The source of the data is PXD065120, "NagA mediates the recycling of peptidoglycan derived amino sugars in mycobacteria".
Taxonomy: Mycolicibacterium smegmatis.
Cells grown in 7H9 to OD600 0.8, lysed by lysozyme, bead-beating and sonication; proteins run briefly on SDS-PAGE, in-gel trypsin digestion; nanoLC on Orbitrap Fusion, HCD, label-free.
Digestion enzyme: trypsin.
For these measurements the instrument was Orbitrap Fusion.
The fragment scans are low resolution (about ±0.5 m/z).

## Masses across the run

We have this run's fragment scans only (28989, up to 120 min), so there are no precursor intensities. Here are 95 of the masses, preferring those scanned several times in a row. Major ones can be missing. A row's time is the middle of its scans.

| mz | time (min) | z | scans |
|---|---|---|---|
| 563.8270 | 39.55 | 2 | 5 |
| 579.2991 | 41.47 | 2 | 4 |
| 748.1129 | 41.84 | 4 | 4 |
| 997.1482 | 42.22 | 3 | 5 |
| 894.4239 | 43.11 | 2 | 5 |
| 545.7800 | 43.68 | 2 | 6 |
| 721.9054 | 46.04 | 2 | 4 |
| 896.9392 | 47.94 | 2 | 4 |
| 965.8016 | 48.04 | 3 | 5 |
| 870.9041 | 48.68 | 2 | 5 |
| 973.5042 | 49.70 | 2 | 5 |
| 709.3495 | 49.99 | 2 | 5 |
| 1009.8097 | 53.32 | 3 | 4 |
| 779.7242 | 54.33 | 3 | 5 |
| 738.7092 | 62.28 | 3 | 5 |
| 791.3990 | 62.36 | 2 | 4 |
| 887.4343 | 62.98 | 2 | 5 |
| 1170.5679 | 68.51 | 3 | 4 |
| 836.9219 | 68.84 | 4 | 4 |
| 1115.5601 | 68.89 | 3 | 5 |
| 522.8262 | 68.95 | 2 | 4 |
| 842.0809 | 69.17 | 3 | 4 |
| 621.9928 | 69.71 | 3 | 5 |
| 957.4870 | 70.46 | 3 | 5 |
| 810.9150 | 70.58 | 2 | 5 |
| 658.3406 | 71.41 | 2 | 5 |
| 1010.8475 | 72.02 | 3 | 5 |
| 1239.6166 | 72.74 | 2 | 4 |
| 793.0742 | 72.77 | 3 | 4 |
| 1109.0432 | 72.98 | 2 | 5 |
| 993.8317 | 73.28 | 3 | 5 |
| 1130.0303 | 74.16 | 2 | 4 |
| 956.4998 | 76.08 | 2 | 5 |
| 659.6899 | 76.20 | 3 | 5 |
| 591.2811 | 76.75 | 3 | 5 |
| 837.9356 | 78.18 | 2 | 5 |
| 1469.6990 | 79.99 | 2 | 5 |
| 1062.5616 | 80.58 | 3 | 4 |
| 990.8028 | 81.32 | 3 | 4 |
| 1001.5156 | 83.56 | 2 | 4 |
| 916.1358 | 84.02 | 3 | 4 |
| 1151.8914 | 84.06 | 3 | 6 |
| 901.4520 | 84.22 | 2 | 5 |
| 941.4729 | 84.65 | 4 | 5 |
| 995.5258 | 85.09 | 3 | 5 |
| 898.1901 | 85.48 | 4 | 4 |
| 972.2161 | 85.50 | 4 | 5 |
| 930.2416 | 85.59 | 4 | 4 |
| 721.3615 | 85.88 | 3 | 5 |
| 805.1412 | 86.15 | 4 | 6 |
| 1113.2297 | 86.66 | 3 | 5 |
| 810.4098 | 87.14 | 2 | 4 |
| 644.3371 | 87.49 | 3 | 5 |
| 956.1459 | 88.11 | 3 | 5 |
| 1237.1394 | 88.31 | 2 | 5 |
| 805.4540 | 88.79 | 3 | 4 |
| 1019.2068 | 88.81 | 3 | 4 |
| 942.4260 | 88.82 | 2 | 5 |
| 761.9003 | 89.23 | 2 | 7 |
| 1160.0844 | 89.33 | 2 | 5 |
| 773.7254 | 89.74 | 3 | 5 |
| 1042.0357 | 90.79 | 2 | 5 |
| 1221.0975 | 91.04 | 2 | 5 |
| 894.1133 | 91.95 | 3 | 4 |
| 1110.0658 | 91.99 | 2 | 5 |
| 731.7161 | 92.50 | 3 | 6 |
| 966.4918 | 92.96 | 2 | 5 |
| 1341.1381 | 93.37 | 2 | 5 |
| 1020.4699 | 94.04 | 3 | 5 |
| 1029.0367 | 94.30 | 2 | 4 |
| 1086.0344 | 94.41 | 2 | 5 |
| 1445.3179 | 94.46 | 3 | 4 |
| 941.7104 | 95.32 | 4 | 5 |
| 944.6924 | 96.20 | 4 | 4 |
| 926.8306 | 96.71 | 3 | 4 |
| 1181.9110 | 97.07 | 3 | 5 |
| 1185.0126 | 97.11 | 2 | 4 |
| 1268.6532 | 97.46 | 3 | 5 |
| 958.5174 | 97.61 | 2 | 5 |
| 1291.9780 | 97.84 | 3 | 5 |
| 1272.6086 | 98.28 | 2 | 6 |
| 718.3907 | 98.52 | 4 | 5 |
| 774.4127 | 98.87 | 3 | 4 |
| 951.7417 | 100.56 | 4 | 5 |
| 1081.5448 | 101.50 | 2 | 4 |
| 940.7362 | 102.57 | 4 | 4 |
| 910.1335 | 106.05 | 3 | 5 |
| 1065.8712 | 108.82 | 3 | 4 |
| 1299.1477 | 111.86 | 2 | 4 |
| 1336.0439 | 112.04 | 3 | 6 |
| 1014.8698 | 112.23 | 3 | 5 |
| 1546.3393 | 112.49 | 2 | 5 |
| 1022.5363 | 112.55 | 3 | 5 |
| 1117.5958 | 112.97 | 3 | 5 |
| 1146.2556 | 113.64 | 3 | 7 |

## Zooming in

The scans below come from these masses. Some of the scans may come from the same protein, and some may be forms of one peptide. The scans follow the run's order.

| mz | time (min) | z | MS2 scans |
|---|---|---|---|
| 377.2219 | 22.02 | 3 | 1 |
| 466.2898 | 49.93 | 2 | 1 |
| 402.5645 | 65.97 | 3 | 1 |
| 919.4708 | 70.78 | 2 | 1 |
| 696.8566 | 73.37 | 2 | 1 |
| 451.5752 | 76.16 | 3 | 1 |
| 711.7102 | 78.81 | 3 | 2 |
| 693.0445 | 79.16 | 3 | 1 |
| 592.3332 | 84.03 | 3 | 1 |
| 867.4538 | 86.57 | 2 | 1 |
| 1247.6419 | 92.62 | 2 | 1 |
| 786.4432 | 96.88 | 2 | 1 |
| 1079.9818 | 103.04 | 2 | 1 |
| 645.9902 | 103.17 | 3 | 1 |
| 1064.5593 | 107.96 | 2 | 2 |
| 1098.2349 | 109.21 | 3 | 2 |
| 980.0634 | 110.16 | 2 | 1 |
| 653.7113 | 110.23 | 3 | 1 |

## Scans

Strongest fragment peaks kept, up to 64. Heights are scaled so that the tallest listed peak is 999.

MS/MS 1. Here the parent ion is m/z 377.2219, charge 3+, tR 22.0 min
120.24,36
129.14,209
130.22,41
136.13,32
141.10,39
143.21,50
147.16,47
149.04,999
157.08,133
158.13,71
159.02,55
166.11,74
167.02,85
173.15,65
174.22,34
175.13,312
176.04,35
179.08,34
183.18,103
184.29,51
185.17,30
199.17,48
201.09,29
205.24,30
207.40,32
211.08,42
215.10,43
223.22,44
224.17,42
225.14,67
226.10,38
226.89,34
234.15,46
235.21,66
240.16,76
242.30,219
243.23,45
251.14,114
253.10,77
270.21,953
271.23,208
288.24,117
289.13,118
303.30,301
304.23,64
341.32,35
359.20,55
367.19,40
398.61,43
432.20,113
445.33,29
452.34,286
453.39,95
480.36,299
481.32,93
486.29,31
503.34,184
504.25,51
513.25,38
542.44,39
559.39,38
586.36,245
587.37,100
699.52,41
Peak annotations: 129.14 [a1] | 157.08 [y1-H2O] | 175.13 [y1] | 242.30 [a2] | 270.21 [b2] | 303.30 [y2] | 367.19 [b3] | 432.20 [y3] | 480.36 [b4] | 481.32 [b4 isotope] | 503.34 [y4] | 504.25 [y4 isotope]
Rank 1: RLPLM(ox)AEKR
Match probability: 99%
From: Probable malate:quinone oxidoreductase (mqo, A0QVL2)

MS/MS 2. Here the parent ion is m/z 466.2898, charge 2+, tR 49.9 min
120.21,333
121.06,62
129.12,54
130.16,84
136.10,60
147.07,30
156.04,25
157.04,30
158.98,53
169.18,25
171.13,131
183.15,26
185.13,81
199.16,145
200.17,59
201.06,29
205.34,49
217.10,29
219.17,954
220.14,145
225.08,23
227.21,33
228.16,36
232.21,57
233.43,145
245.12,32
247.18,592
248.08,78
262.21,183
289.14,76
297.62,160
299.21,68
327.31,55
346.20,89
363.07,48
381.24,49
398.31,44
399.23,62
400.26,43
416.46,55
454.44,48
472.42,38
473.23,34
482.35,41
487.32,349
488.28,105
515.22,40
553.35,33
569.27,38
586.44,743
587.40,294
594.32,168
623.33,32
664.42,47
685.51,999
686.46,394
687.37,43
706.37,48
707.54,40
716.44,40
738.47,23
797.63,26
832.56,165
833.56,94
Peak annotations: 120.21 [Imm-F] | 219.17 [a2] | 247.18 [b2] | 346.20 [b3] | 398.31 [y3-H2O] | 399.23 [y3-NH3] | 487.32 [y4] | 488.28 [y4 isotope] | 586.44 [y5] | 587.40 [y5 isotope] | 685.51 [y6] | 686.46 [y6 isotope] | 832.56 [y7] | 833.56 [y7 isotope]
Rank 1: VFVVAQIR
Match probability: 99%
From: Trans-aconitate 2-methyltransferase (tam, I7G3M9)

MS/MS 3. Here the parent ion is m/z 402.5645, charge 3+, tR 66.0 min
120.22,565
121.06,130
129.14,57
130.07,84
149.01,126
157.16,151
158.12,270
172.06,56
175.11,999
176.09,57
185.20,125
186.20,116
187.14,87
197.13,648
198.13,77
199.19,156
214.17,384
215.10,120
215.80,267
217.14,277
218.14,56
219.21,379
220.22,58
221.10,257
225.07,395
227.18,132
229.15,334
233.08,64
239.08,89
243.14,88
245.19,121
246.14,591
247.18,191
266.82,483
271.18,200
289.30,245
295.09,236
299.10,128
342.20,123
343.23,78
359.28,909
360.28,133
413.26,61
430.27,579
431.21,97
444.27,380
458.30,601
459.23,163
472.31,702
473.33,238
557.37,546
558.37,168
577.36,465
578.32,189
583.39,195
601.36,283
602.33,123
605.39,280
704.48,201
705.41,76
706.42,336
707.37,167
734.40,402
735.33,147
Peak annotations: 120.22 [Imm-F] | 157.16 [y1-H2O] | 158.12 [y1-NH3] | 175.11 [y1] | 197.13 [b2-NH3] | 214.17 [b2] | 246.14 [y2] | 342.20 [y3-NH3] | 359.28 [y3] | 360.28 [y3 isotope] | 458.30 [b4] | 459.23 [b4 isotope] | 472.31 [y4] | 473.33 [y4 isotope] | 601.36 [y5] | 602.33 [y5 isotope] | 605.39 [b5] | 734.40 [b6] | 735.33 [b6 isotope]
Rank 1: GRPFFELLAR
Match probability: 99%
From: Trans-aconitate 2-methyltransferase (tam, I7G3M9)

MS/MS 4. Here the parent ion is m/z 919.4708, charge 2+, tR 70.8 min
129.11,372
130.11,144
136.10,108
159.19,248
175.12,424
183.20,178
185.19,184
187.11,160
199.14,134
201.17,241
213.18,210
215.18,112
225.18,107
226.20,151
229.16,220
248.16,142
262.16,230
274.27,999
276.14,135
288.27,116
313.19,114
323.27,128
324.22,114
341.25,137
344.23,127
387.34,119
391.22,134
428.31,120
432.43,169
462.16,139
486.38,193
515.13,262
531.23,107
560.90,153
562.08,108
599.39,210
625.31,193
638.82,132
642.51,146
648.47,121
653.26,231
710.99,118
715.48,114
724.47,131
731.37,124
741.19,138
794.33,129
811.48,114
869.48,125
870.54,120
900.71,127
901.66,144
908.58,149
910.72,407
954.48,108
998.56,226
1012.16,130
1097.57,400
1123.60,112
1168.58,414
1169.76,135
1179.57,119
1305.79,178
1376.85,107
Peak annotations: 159.19 [Imm-W] | 175.12 [y1] | 248.16 [a2] | 274.27 [y2] | 276.14 [b2] | 462.16 [b3] | 486.38 [y4] | 515.13 [b4-H2O] | 599.39 [y5] | 653.26 [b5-NH3] | 724.47 [b6-NH3] | 741.19 [b6] | 869.48 [y8] | 910.72 [prec-H2O++] | 998.56 [y9] | 1097.57 [y10] | 1123.60 [b10-NH3] | 1168.58 [y11] | 1169.76 [y11 isotope] | 1305.79 [y12] | 1376.85 [y13]
Rank 1: QFWAHAVENGVLPDVR
Match probability: 99%
From: Probable malate:quinone oxidoreductase (mqo, A0QVL2)

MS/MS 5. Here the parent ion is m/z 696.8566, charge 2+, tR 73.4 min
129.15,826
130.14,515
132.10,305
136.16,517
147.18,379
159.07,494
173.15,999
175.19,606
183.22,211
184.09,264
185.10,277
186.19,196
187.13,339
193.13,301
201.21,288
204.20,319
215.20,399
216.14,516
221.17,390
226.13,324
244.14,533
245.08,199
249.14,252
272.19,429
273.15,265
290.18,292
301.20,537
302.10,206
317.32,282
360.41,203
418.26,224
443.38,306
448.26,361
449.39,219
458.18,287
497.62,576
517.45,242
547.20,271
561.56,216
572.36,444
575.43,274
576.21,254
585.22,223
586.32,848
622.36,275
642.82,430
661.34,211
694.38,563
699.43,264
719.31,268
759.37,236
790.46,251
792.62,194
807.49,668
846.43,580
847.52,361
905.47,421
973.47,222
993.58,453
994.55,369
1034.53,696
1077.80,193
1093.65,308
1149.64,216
Peak annotations: 129.15 [y1-H2O] | 147.18 [y1] | 159.07 [Imm-W] | 204.20 [y2] | 216.14 [a2] | 226.13 [b2-H2O] | 244.14 [b2] | 301.20 [b3] | 317.32 [y3] | 418.26 [y4] | 547.20 [b5 or y10++] | 575.43 [y11++] | 622.36 [y6] | 759.37 [y7] | 846.43 [y8] | 847.52 [y8 isotope] | 993.58 [y9] | 1149.64 [y11]
Rank 1: GWGVFSHGFTLGK
Match probability: 99%
From: Hydrolase of the alpha/beta superfamily protein (MSMEG_6597, A0R6M1)

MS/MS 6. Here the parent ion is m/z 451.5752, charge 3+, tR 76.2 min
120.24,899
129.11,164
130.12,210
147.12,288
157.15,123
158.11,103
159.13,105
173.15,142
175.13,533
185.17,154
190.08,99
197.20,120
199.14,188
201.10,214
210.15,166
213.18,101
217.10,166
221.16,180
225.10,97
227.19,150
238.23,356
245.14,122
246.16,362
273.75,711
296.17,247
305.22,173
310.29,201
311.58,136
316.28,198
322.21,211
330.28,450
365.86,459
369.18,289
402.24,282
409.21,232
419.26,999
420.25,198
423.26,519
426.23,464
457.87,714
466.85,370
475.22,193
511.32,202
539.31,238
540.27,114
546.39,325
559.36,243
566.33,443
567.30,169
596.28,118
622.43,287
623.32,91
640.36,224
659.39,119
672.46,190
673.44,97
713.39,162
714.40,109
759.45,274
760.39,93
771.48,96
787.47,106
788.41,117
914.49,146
Peak annotations: 120.24 [Imm-F] | 129.11 [a1] | 157.15 [y1-H2O] | 175.13 [y1] | 185.17 [b3++] | 210.15 [y3++] | 305.22 [y2-NH3] | 322.21 [y2] | 369.18 [b3] | 402.24 [y3-NH3] | 409.21 [b4-NH3] | 419.26 [y3] | 420.25 [y3 isotope] | 426.23 [b4] | 539.31 [b5] | 540.27 [b5 isotope] | 566.33 [y4] | 567.30 [y4 isotope] | 640.36 [b6] | 713.39 [y5] | 787.47 [b7]
Rank 1: RPDGITFFPFR
Match probability: 99%
From: Trans-aconitate 2-methyltransferase (tam, I7G3M9)

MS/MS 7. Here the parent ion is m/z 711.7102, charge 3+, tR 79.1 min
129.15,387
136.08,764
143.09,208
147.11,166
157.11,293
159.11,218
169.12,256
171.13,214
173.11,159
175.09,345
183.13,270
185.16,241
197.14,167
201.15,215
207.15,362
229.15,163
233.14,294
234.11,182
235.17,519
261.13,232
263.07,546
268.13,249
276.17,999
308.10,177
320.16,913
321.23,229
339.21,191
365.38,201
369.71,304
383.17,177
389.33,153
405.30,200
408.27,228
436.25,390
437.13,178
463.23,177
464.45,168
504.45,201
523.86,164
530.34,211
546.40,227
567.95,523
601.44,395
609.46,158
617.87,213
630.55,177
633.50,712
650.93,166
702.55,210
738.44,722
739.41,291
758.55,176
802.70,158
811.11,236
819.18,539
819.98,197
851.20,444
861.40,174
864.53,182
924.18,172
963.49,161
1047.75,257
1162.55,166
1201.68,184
Peak annotations: 136.08 [Imm-Y] | 157.11 [y1-H2O] | 175.09 [y1] | 235.17 [a2] | 263.07 [b2] | 276.17 [y2] | 320.16 [b3] | 369.71 [y6++] | 530.34 [b5] | 567.95 [y16+++] | 633.50 [y11++] | 738.44 [y6] | 739.41 [y6 isotope] | 802.70 [y15++] | 851.20 [y16++]
Rank 1: VYGLPPLGAPPM(ox)SVPHLDTR
Match probability: 99%
From: Probable malate:quinone oxidoreductase (mqo, A0QVL2)

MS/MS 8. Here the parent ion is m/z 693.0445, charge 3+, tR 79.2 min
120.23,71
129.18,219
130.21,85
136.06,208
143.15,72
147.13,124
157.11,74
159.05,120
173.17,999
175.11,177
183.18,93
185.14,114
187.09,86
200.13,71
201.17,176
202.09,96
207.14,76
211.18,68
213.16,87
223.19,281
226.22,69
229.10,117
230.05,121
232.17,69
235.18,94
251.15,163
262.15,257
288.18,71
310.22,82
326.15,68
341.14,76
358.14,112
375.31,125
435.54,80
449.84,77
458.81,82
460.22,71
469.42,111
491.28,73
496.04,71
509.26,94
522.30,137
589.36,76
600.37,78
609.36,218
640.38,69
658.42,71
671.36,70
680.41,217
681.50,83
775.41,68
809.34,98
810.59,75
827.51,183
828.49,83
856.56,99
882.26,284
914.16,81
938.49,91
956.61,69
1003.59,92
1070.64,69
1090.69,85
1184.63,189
Peak annotations: 120.23 [Imm-F] | 157.11 [y1-H2O] | 159.05 [b2] | 175.11 [y1] | 229.10 [y2-NH3] | 251.15 [y5++] | 600.37 [y6] | 671.36 [y7] | 775.41 [b8-H2O] | 856.56 [y10] | 1003.59 [y11] | 1090.69 [y12]
Rank 1: GTPPDILVGHSFGGAAVLAAAR
Match probability: 90%
From: Hydrolase of the alpha/beta superfamily protein (MSMEG_6597, A0R6M1)

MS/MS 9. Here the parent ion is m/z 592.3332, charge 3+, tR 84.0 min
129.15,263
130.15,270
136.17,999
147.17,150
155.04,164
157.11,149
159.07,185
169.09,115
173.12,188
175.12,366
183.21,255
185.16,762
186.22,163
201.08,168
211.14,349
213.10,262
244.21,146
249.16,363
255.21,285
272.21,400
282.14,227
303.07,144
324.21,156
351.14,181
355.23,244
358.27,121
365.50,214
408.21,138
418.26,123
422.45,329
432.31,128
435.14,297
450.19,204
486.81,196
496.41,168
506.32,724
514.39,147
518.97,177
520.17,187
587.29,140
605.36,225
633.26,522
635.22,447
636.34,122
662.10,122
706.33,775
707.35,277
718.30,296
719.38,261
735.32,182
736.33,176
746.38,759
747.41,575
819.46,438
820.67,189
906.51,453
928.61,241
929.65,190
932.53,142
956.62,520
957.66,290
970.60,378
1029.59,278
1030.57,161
Peak annotations: 136.17 [Imm-Y] | 157.11 [y1-H2O] | 175.12 [y1] | 272.21 [y2] | 418.26 [y3-NH3] | 422.45 [b7++] | 435.14 [y3] | 506.32 [y4] | 520.17 [b4] | 605.36 [a5] | 633.26 [b5] | 635.22 [y5] | 636.34 [y5 isotope] | 662.10 [b12-H2O++] | 706.33 [y6] | 707.35 [y6 isotope] | 746.38 [b6] | 819.46 [y7] | 932.53 [y8] | 956.62 [b8] | 957.66 [b8 isotope] | 1029.59 [y9] | 1030.57 [y9 isotope]
Rank 1: YREAIIPLLAEAYPR
Match probability: 99%
From: Trans-aconitate 2-methyltransferase (tam, I7G3M9)

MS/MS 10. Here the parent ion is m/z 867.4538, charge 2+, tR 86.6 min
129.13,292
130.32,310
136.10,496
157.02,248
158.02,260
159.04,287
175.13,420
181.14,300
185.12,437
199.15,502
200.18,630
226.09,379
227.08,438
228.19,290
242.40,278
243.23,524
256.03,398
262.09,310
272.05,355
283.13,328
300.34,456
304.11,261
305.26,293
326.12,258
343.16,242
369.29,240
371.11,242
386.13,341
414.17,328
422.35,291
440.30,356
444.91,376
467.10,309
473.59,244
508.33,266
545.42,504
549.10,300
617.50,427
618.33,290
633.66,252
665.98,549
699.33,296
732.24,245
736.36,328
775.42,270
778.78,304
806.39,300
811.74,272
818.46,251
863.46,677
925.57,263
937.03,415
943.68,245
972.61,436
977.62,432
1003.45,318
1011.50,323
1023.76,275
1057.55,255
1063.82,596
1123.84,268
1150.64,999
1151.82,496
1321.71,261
Peak annotations: 175.13 [y1] | 414.17 [b5] | 806.39 [y7] | 863.46 [y8] | 1150.64 [y11] | 1151.82 [y11 isotope]
Rank 1: GGSLVAVSSLGAFQGMPR
Match probability: 90%
From: 2-deoxy-D-gluconate 3-dehydrogenase (MSMEG_3379, A0QXP6)

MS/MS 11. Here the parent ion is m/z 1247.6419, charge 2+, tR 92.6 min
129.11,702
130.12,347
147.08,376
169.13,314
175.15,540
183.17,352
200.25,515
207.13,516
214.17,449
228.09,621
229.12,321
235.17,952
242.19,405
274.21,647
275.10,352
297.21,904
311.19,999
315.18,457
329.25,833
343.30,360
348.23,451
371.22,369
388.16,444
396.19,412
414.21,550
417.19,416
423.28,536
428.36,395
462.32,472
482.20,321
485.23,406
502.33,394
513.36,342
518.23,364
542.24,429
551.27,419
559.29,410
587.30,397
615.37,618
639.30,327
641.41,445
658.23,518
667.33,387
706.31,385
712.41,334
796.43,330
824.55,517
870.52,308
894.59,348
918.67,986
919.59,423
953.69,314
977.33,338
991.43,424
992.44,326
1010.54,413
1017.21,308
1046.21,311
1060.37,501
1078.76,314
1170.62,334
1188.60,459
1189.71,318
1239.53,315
Peak annotations: 129.11 [y1-H2O] | 147.08 [y1] | 207.13 [a2] | 235.17 [b2] | 242.19 [y2-H2O] | 348.23 [b3] | 423.28 [y3] | 462.32 [b4] | 551.27 [y4] | 559.29 [b5] | 641.41 [b6-NH3] | 870.52 [y15++] | 991.43 [b9] | 992.44 [b9 isotope] | 1017.21 [y18++] | 1170.62 [y10]
Rank 1: SFLNPVPHVSFVYGADNVQYLK
Match probability: 99%
From: Probable malate:quinone oxidoreductase (mqo, A0QVL2)

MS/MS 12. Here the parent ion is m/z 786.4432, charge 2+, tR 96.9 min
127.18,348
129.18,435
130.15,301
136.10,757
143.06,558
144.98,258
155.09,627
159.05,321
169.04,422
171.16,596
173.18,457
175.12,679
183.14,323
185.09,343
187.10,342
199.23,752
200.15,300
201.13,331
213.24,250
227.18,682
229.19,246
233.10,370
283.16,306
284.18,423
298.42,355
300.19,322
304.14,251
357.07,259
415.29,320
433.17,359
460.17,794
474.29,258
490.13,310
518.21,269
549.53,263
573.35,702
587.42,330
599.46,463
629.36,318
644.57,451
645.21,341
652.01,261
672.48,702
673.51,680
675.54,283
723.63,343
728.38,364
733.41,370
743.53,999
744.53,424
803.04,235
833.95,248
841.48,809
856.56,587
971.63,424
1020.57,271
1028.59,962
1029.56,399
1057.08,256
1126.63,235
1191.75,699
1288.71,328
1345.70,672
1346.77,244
Peak annotations: 136.10 [Imm-Y] | 175.12 [y1] | 199.23 [a2] | 227.18 [b2] | 284.18 [b3] | 304.14 [y2] | 460.17 [y4] | 573.35 [y5] | 672.48 [y6] | 743.53 [y7] | 744.53 [y7 isotope] | 856.56 [y8] | 971.63 [y9] | 1028.59 [y10] | 1029.56 [y10 isotope] | 1191.75 [y11] | 1288.71 [y12] | 1345.70 [y13] | 1346.77 [y13 isotope]
Rank 1: ILGPYGDLAVLGVER
Match probability: 99%
From: Acyl-CoA dehydrogenase (MSMEG_4118, A0QZR2)

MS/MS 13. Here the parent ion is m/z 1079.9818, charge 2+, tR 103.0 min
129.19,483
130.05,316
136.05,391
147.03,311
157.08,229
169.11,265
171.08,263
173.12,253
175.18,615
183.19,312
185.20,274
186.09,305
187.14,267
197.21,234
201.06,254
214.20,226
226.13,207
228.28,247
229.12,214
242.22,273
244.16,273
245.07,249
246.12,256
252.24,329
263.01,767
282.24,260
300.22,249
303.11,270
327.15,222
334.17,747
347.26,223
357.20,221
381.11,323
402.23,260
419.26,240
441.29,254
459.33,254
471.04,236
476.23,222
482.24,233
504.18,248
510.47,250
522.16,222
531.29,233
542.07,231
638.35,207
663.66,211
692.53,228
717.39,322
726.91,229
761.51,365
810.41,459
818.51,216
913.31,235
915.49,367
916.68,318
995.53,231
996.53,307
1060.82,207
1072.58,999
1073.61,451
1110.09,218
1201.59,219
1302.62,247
Peak annotations: 129.19 [y1-H2O] | 147.03 [y1] | 246.12 [y2] | 263.01 [b2] | 334.17 [b3] | 347.26 [y3] | 419.26 [a4] | 476.23 [a5] | 504.18 [b5] | 638.35 [y6] | 810.41 [y8] | 996.53 [y9]
Rank 1: FDALGLGDSDGDWGDGSFTVK
Match probability: 90%
From: Hydrolase of the alpha/beta superfamily protein (MSMEG_6597, A0R6M1)

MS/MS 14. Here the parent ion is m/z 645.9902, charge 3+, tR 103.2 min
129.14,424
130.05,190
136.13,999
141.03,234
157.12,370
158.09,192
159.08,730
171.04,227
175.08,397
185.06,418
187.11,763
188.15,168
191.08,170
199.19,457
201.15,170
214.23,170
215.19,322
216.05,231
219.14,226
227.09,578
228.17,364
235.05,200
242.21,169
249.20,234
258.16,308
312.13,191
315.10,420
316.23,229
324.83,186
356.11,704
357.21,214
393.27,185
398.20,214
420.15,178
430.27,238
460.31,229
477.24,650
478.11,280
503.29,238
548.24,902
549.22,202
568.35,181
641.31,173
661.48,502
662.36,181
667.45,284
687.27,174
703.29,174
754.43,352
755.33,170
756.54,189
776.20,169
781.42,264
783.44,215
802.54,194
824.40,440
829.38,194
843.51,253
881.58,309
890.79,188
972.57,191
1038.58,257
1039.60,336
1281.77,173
Peak annotations: 136.13 [Imm-Y] | 157.12 [y1-H2O] | 159.08 [Imm-W] | 175.08 [y1] | 315.10 [b3] | 420.15 [y4] | 477.24 [y5] | 478.11 [y5 isotope] | 548.24 [y6] | 549.22 [y6 isotope] | 776.20 [y16++] | 802.54 [b17++ or y17-H2O++] | 824.40 [y8] | 881.58 [b19++]
Rank 1: WGAADDIGGVAVYLAGSASR
Match probability: 90%
From: 2-deoxy-D-gluconate 3-dehydrogenase (MSMEG_3379, A0QXP6)

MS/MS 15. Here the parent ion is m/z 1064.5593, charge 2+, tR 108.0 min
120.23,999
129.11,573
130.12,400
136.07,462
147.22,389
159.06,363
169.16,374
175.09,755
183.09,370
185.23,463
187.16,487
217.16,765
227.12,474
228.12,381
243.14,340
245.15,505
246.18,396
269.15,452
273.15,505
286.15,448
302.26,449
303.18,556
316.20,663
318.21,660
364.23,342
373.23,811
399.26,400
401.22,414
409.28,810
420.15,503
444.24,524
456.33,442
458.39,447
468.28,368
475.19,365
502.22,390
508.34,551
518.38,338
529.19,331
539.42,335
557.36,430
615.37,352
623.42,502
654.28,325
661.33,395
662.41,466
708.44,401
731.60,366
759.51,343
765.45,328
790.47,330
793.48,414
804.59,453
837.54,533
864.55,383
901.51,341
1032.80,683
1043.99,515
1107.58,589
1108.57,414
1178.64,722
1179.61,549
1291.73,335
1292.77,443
Peak annotations: 120.23 [Imm-F] | 129.11 [y1-H2O] | 136.07 [Imm-Y] | 147.22 [y1] | 318.21 [b3] | 409.28 [y3] | 508.34 [y4] | 623.42 [y5] | 793.48 [y7] | 837.54 [b8] | 864.55 [y8] | 1107.58 [y10] | 1108.57 [y10 isotope] | 1178.64 [y11] | 1179.61 [y11 isotope] | 1291.73 [y12]
Rank 1: LGFFGPFAIADQAGLDVYVK
Match probability: 99%
From: 3-hydroxybutyryl-CoA dehydrogenase (MSMEG_6791, A0R761)

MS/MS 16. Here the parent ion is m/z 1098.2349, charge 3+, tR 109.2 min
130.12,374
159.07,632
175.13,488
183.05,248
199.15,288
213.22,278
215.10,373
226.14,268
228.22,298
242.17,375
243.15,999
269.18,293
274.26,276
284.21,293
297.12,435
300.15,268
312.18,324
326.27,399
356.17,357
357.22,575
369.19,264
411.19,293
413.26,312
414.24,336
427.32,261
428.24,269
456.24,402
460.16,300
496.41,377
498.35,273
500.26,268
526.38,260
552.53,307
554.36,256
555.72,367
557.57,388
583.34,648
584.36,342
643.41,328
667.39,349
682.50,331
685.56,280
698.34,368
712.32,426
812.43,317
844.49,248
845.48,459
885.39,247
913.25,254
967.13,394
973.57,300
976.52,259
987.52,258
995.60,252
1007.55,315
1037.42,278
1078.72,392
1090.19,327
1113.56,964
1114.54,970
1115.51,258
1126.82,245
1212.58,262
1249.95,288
Peak annotations: 159.07 [Imm-W] | 175.13 [y1] | 215.10 [a2] | 226.14 [b2-NH3] | 228.22 [b4++] | 243.15 [b2] | 312.18 [y2] | 356.17 [b3] | 427.32 [a4] | 496.41 [y4] | 498.35 [a5] | 526.38 [b5] | 583.34 [y5] | 698.34 [y6] | 712.32 [b6] | 845.48 [y7] | 1113.56 [y10] | 1212.58 [y11]
Rank 1: ELIVAWVQSLPAGAWLAFQVPGNFDSPSHR
Match probability: 90%
From: Trans-aconitate 2-methyltransferase (tam, I7G3M9)

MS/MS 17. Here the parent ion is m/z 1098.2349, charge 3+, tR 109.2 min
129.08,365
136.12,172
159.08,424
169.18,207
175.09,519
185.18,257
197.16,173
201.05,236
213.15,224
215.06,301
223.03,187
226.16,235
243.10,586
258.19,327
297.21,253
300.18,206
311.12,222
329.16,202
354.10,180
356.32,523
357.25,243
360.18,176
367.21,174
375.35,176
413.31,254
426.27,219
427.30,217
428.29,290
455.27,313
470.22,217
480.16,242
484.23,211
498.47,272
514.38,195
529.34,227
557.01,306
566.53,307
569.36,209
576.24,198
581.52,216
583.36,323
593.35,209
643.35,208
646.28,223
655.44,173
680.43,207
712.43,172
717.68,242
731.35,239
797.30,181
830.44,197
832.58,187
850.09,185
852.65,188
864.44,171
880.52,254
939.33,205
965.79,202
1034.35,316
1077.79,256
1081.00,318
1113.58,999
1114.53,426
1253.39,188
The same precursor as scan 16 and at about the same time. Shared peaks include scan 16's b2, b3, b6, y1, y5 and y10.
Peak annotations: 159.08 [Imm-W] | 175.09 [y1] | 215.06 [a2] | 243.10 [b2] | 356.32 [b3] | 455.27 [b4] | 583.36 [y5] | 712.43 [b6] | 1077.79 [y20++] | 1113.58 [y10] | 1114.53 [y10 isotope]
Rank 1: ELIVAWVQSLPAGAWLAFQVPGNFDSPSHR
Match probability: 90%
From: Trans-aconitate 2-methyltransferase (tam, I7G3M9)

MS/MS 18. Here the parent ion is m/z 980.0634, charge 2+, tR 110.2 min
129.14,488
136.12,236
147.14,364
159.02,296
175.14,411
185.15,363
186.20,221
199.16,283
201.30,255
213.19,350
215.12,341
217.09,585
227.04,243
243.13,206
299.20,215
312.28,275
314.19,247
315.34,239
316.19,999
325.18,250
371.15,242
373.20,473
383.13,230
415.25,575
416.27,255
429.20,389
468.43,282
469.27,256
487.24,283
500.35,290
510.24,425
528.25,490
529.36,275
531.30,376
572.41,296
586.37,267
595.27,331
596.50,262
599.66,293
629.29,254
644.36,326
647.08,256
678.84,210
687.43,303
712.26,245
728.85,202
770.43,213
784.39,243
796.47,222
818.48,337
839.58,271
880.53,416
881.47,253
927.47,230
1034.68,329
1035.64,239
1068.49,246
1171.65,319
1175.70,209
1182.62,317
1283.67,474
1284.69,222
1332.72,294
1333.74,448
Peak annotations: 129.14 [y1-H2O] | 147.14 [y1] | 199.16 [b2-H2O] | 217.09 [b2] | 243.13 [y2-NH3] | 316.19 [b3] | 373.20 [y3] | 415.25 [b4] | 500.35 [a5] | 510.24 [b5-H2O] | 528.25 [b5] | 531.30 [y5] | 644.36 [y6] | 784.39 [a9] | 1034.68 [y10] | 1035.64 [y10 isotope] | 1332.72 [y14]
Rank 1: TDVVLVGAGIMSATLGTLIK
Match probability: 99%
From: Probable malate:quinone oxidoreductase (mqo, A0QVL2)

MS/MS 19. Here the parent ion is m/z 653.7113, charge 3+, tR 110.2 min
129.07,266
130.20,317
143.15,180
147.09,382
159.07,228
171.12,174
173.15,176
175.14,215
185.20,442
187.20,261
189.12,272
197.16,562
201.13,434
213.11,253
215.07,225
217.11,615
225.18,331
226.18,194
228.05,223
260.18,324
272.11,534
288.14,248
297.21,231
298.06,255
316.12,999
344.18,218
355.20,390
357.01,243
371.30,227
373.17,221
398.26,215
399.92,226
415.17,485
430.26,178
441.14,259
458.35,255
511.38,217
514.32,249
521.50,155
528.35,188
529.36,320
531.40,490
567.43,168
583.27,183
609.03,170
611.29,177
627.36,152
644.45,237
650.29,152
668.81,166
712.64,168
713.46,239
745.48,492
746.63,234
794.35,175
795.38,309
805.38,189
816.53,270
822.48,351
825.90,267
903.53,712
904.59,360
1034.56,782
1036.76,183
The same neutral mass as scan 18, in a different charge state and at about the same time. The peaks in common include that scan's b3, b4, b5, y1, y3, y5, y6 and y10.
Peak annotations: 129.07 [y1-H2O] | 147.09 [y1] | 187.20 [y3++] | 189.12 [a2] | 217.11 [b2] | 260.18 [y2] | 288.14 [a3] | 298.06 [b3-H2O] | 316.12 [b3] | 355.20 [y3-H2O] | 373.17 [y3] | 415.17 [b4] | 514.32 [y5-NH3] | 528.35 [b5] | 531.40 [y5] | 627.36 [b6] | 644.45 [y6] | 745.48 [y7] | 746.63 [y7 isotope] | 794.35 [b9-H2O or b17++] | 816.53 [y8] | 822.48 [y17++] | 903.53 [y9] | 904.59 [y9 isotope] | 1034.56 [y10]
Rank 1: TDVVLVGAGIMSATLGTLIK
Match probability: 99%
From: Probable malate:quinone oxidoreductase (mqo, A0QVL2)

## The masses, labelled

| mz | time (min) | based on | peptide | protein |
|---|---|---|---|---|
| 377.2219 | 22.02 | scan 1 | RLPLM(ox)AEKR | mqo |
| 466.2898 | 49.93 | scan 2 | VFVVAQIR | tam |
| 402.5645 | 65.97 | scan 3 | GRPFFELLAR | tam |
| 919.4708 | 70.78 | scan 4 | QFWAHAVENGVLPDVR | mqo |
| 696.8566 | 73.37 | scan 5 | GWGVFSHGFTLGK | Hydrolase of the alpha/beta superfamily protein (A0R6M1) |
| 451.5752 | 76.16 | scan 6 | RPDGITFFPFR | tam |
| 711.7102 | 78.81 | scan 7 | VYGLPPLGAPPM(ox)SVPHLDTR | mqo |
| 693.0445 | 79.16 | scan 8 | GTPPDILVGHSFGGAAVLAAAR | Hydrolase of the alpha/beta superfamily protein (A0R6M1) |
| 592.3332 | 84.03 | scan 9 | YREAIIPLLAEAYPR | tam |
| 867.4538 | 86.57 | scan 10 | GGSLVAVSSLGAFQGMPR | 2-deoxy-D-gluconate 3-dehydrogenase (A0QXP6) |
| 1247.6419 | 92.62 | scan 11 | SFLNPVPHVSFVYGADNVQYLK | mqo |
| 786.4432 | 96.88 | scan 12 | ILGPYGDLAVLGVER | Acyl-CoA dehydrogenase (A0QZR2) |
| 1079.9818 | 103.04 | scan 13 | FDALGLGDSDGDWGDGSFTVK | Hydrolase of the alpha/beta superfamily protein (A0R6M1) |
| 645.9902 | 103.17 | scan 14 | WGAADDIGGVAVYLAGSASR | 2-deoxy-D-gluconate 3-dehydrogenase (A0QXP6) |
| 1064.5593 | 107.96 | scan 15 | LGFFGPFAIADQAGLDVYVK | 3-hydroxybutyryl-CoA dehydrogenase (A0R761) |
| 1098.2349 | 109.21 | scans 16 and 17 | ELIVAWVQSLPAGAWLAFQVPGNFDSPSHR | tam |
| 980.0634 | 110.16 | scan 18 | TDVVLVGAGIMSATLGTLIK | mqo |
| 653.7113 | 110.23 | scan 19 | TDVVLVGAGIMSATLGTLIK | mqo |

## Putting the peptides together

- Scans 1, 4, 7, 11, 18 and 19: 5 peptides of Probable malate:quinone oxidoreductase (mqo, A0QVL2). These scans cover residues 12-31, 97-134, 161-169 and 291-310 of its 510 residues.
- Scans 2, 3, 6, 9, 16 and 17: 5 peptides of Trans-aconitate 2-methyltransferase (tam, I7G3M9). These scans cover residues 15-24, 107-136, 220-245 and 247-254 of its 254 residues.
- Scans 5, 8 and 13: 3 peptides of Hydrolase of the alpha/beta superfamily protein (MSMEG_6597, A0R6M1). These scans cover residues 28-40, 62-82 and 97-118 of its 253 residues.
- Scans 10 and 14: 2 peptides of 2-deoxy-D-gluconate 3-dehydrogenase (MSMEG_3379, A0QXP6). These scans cover residues 145-162 and 226-245 of its 261 residues.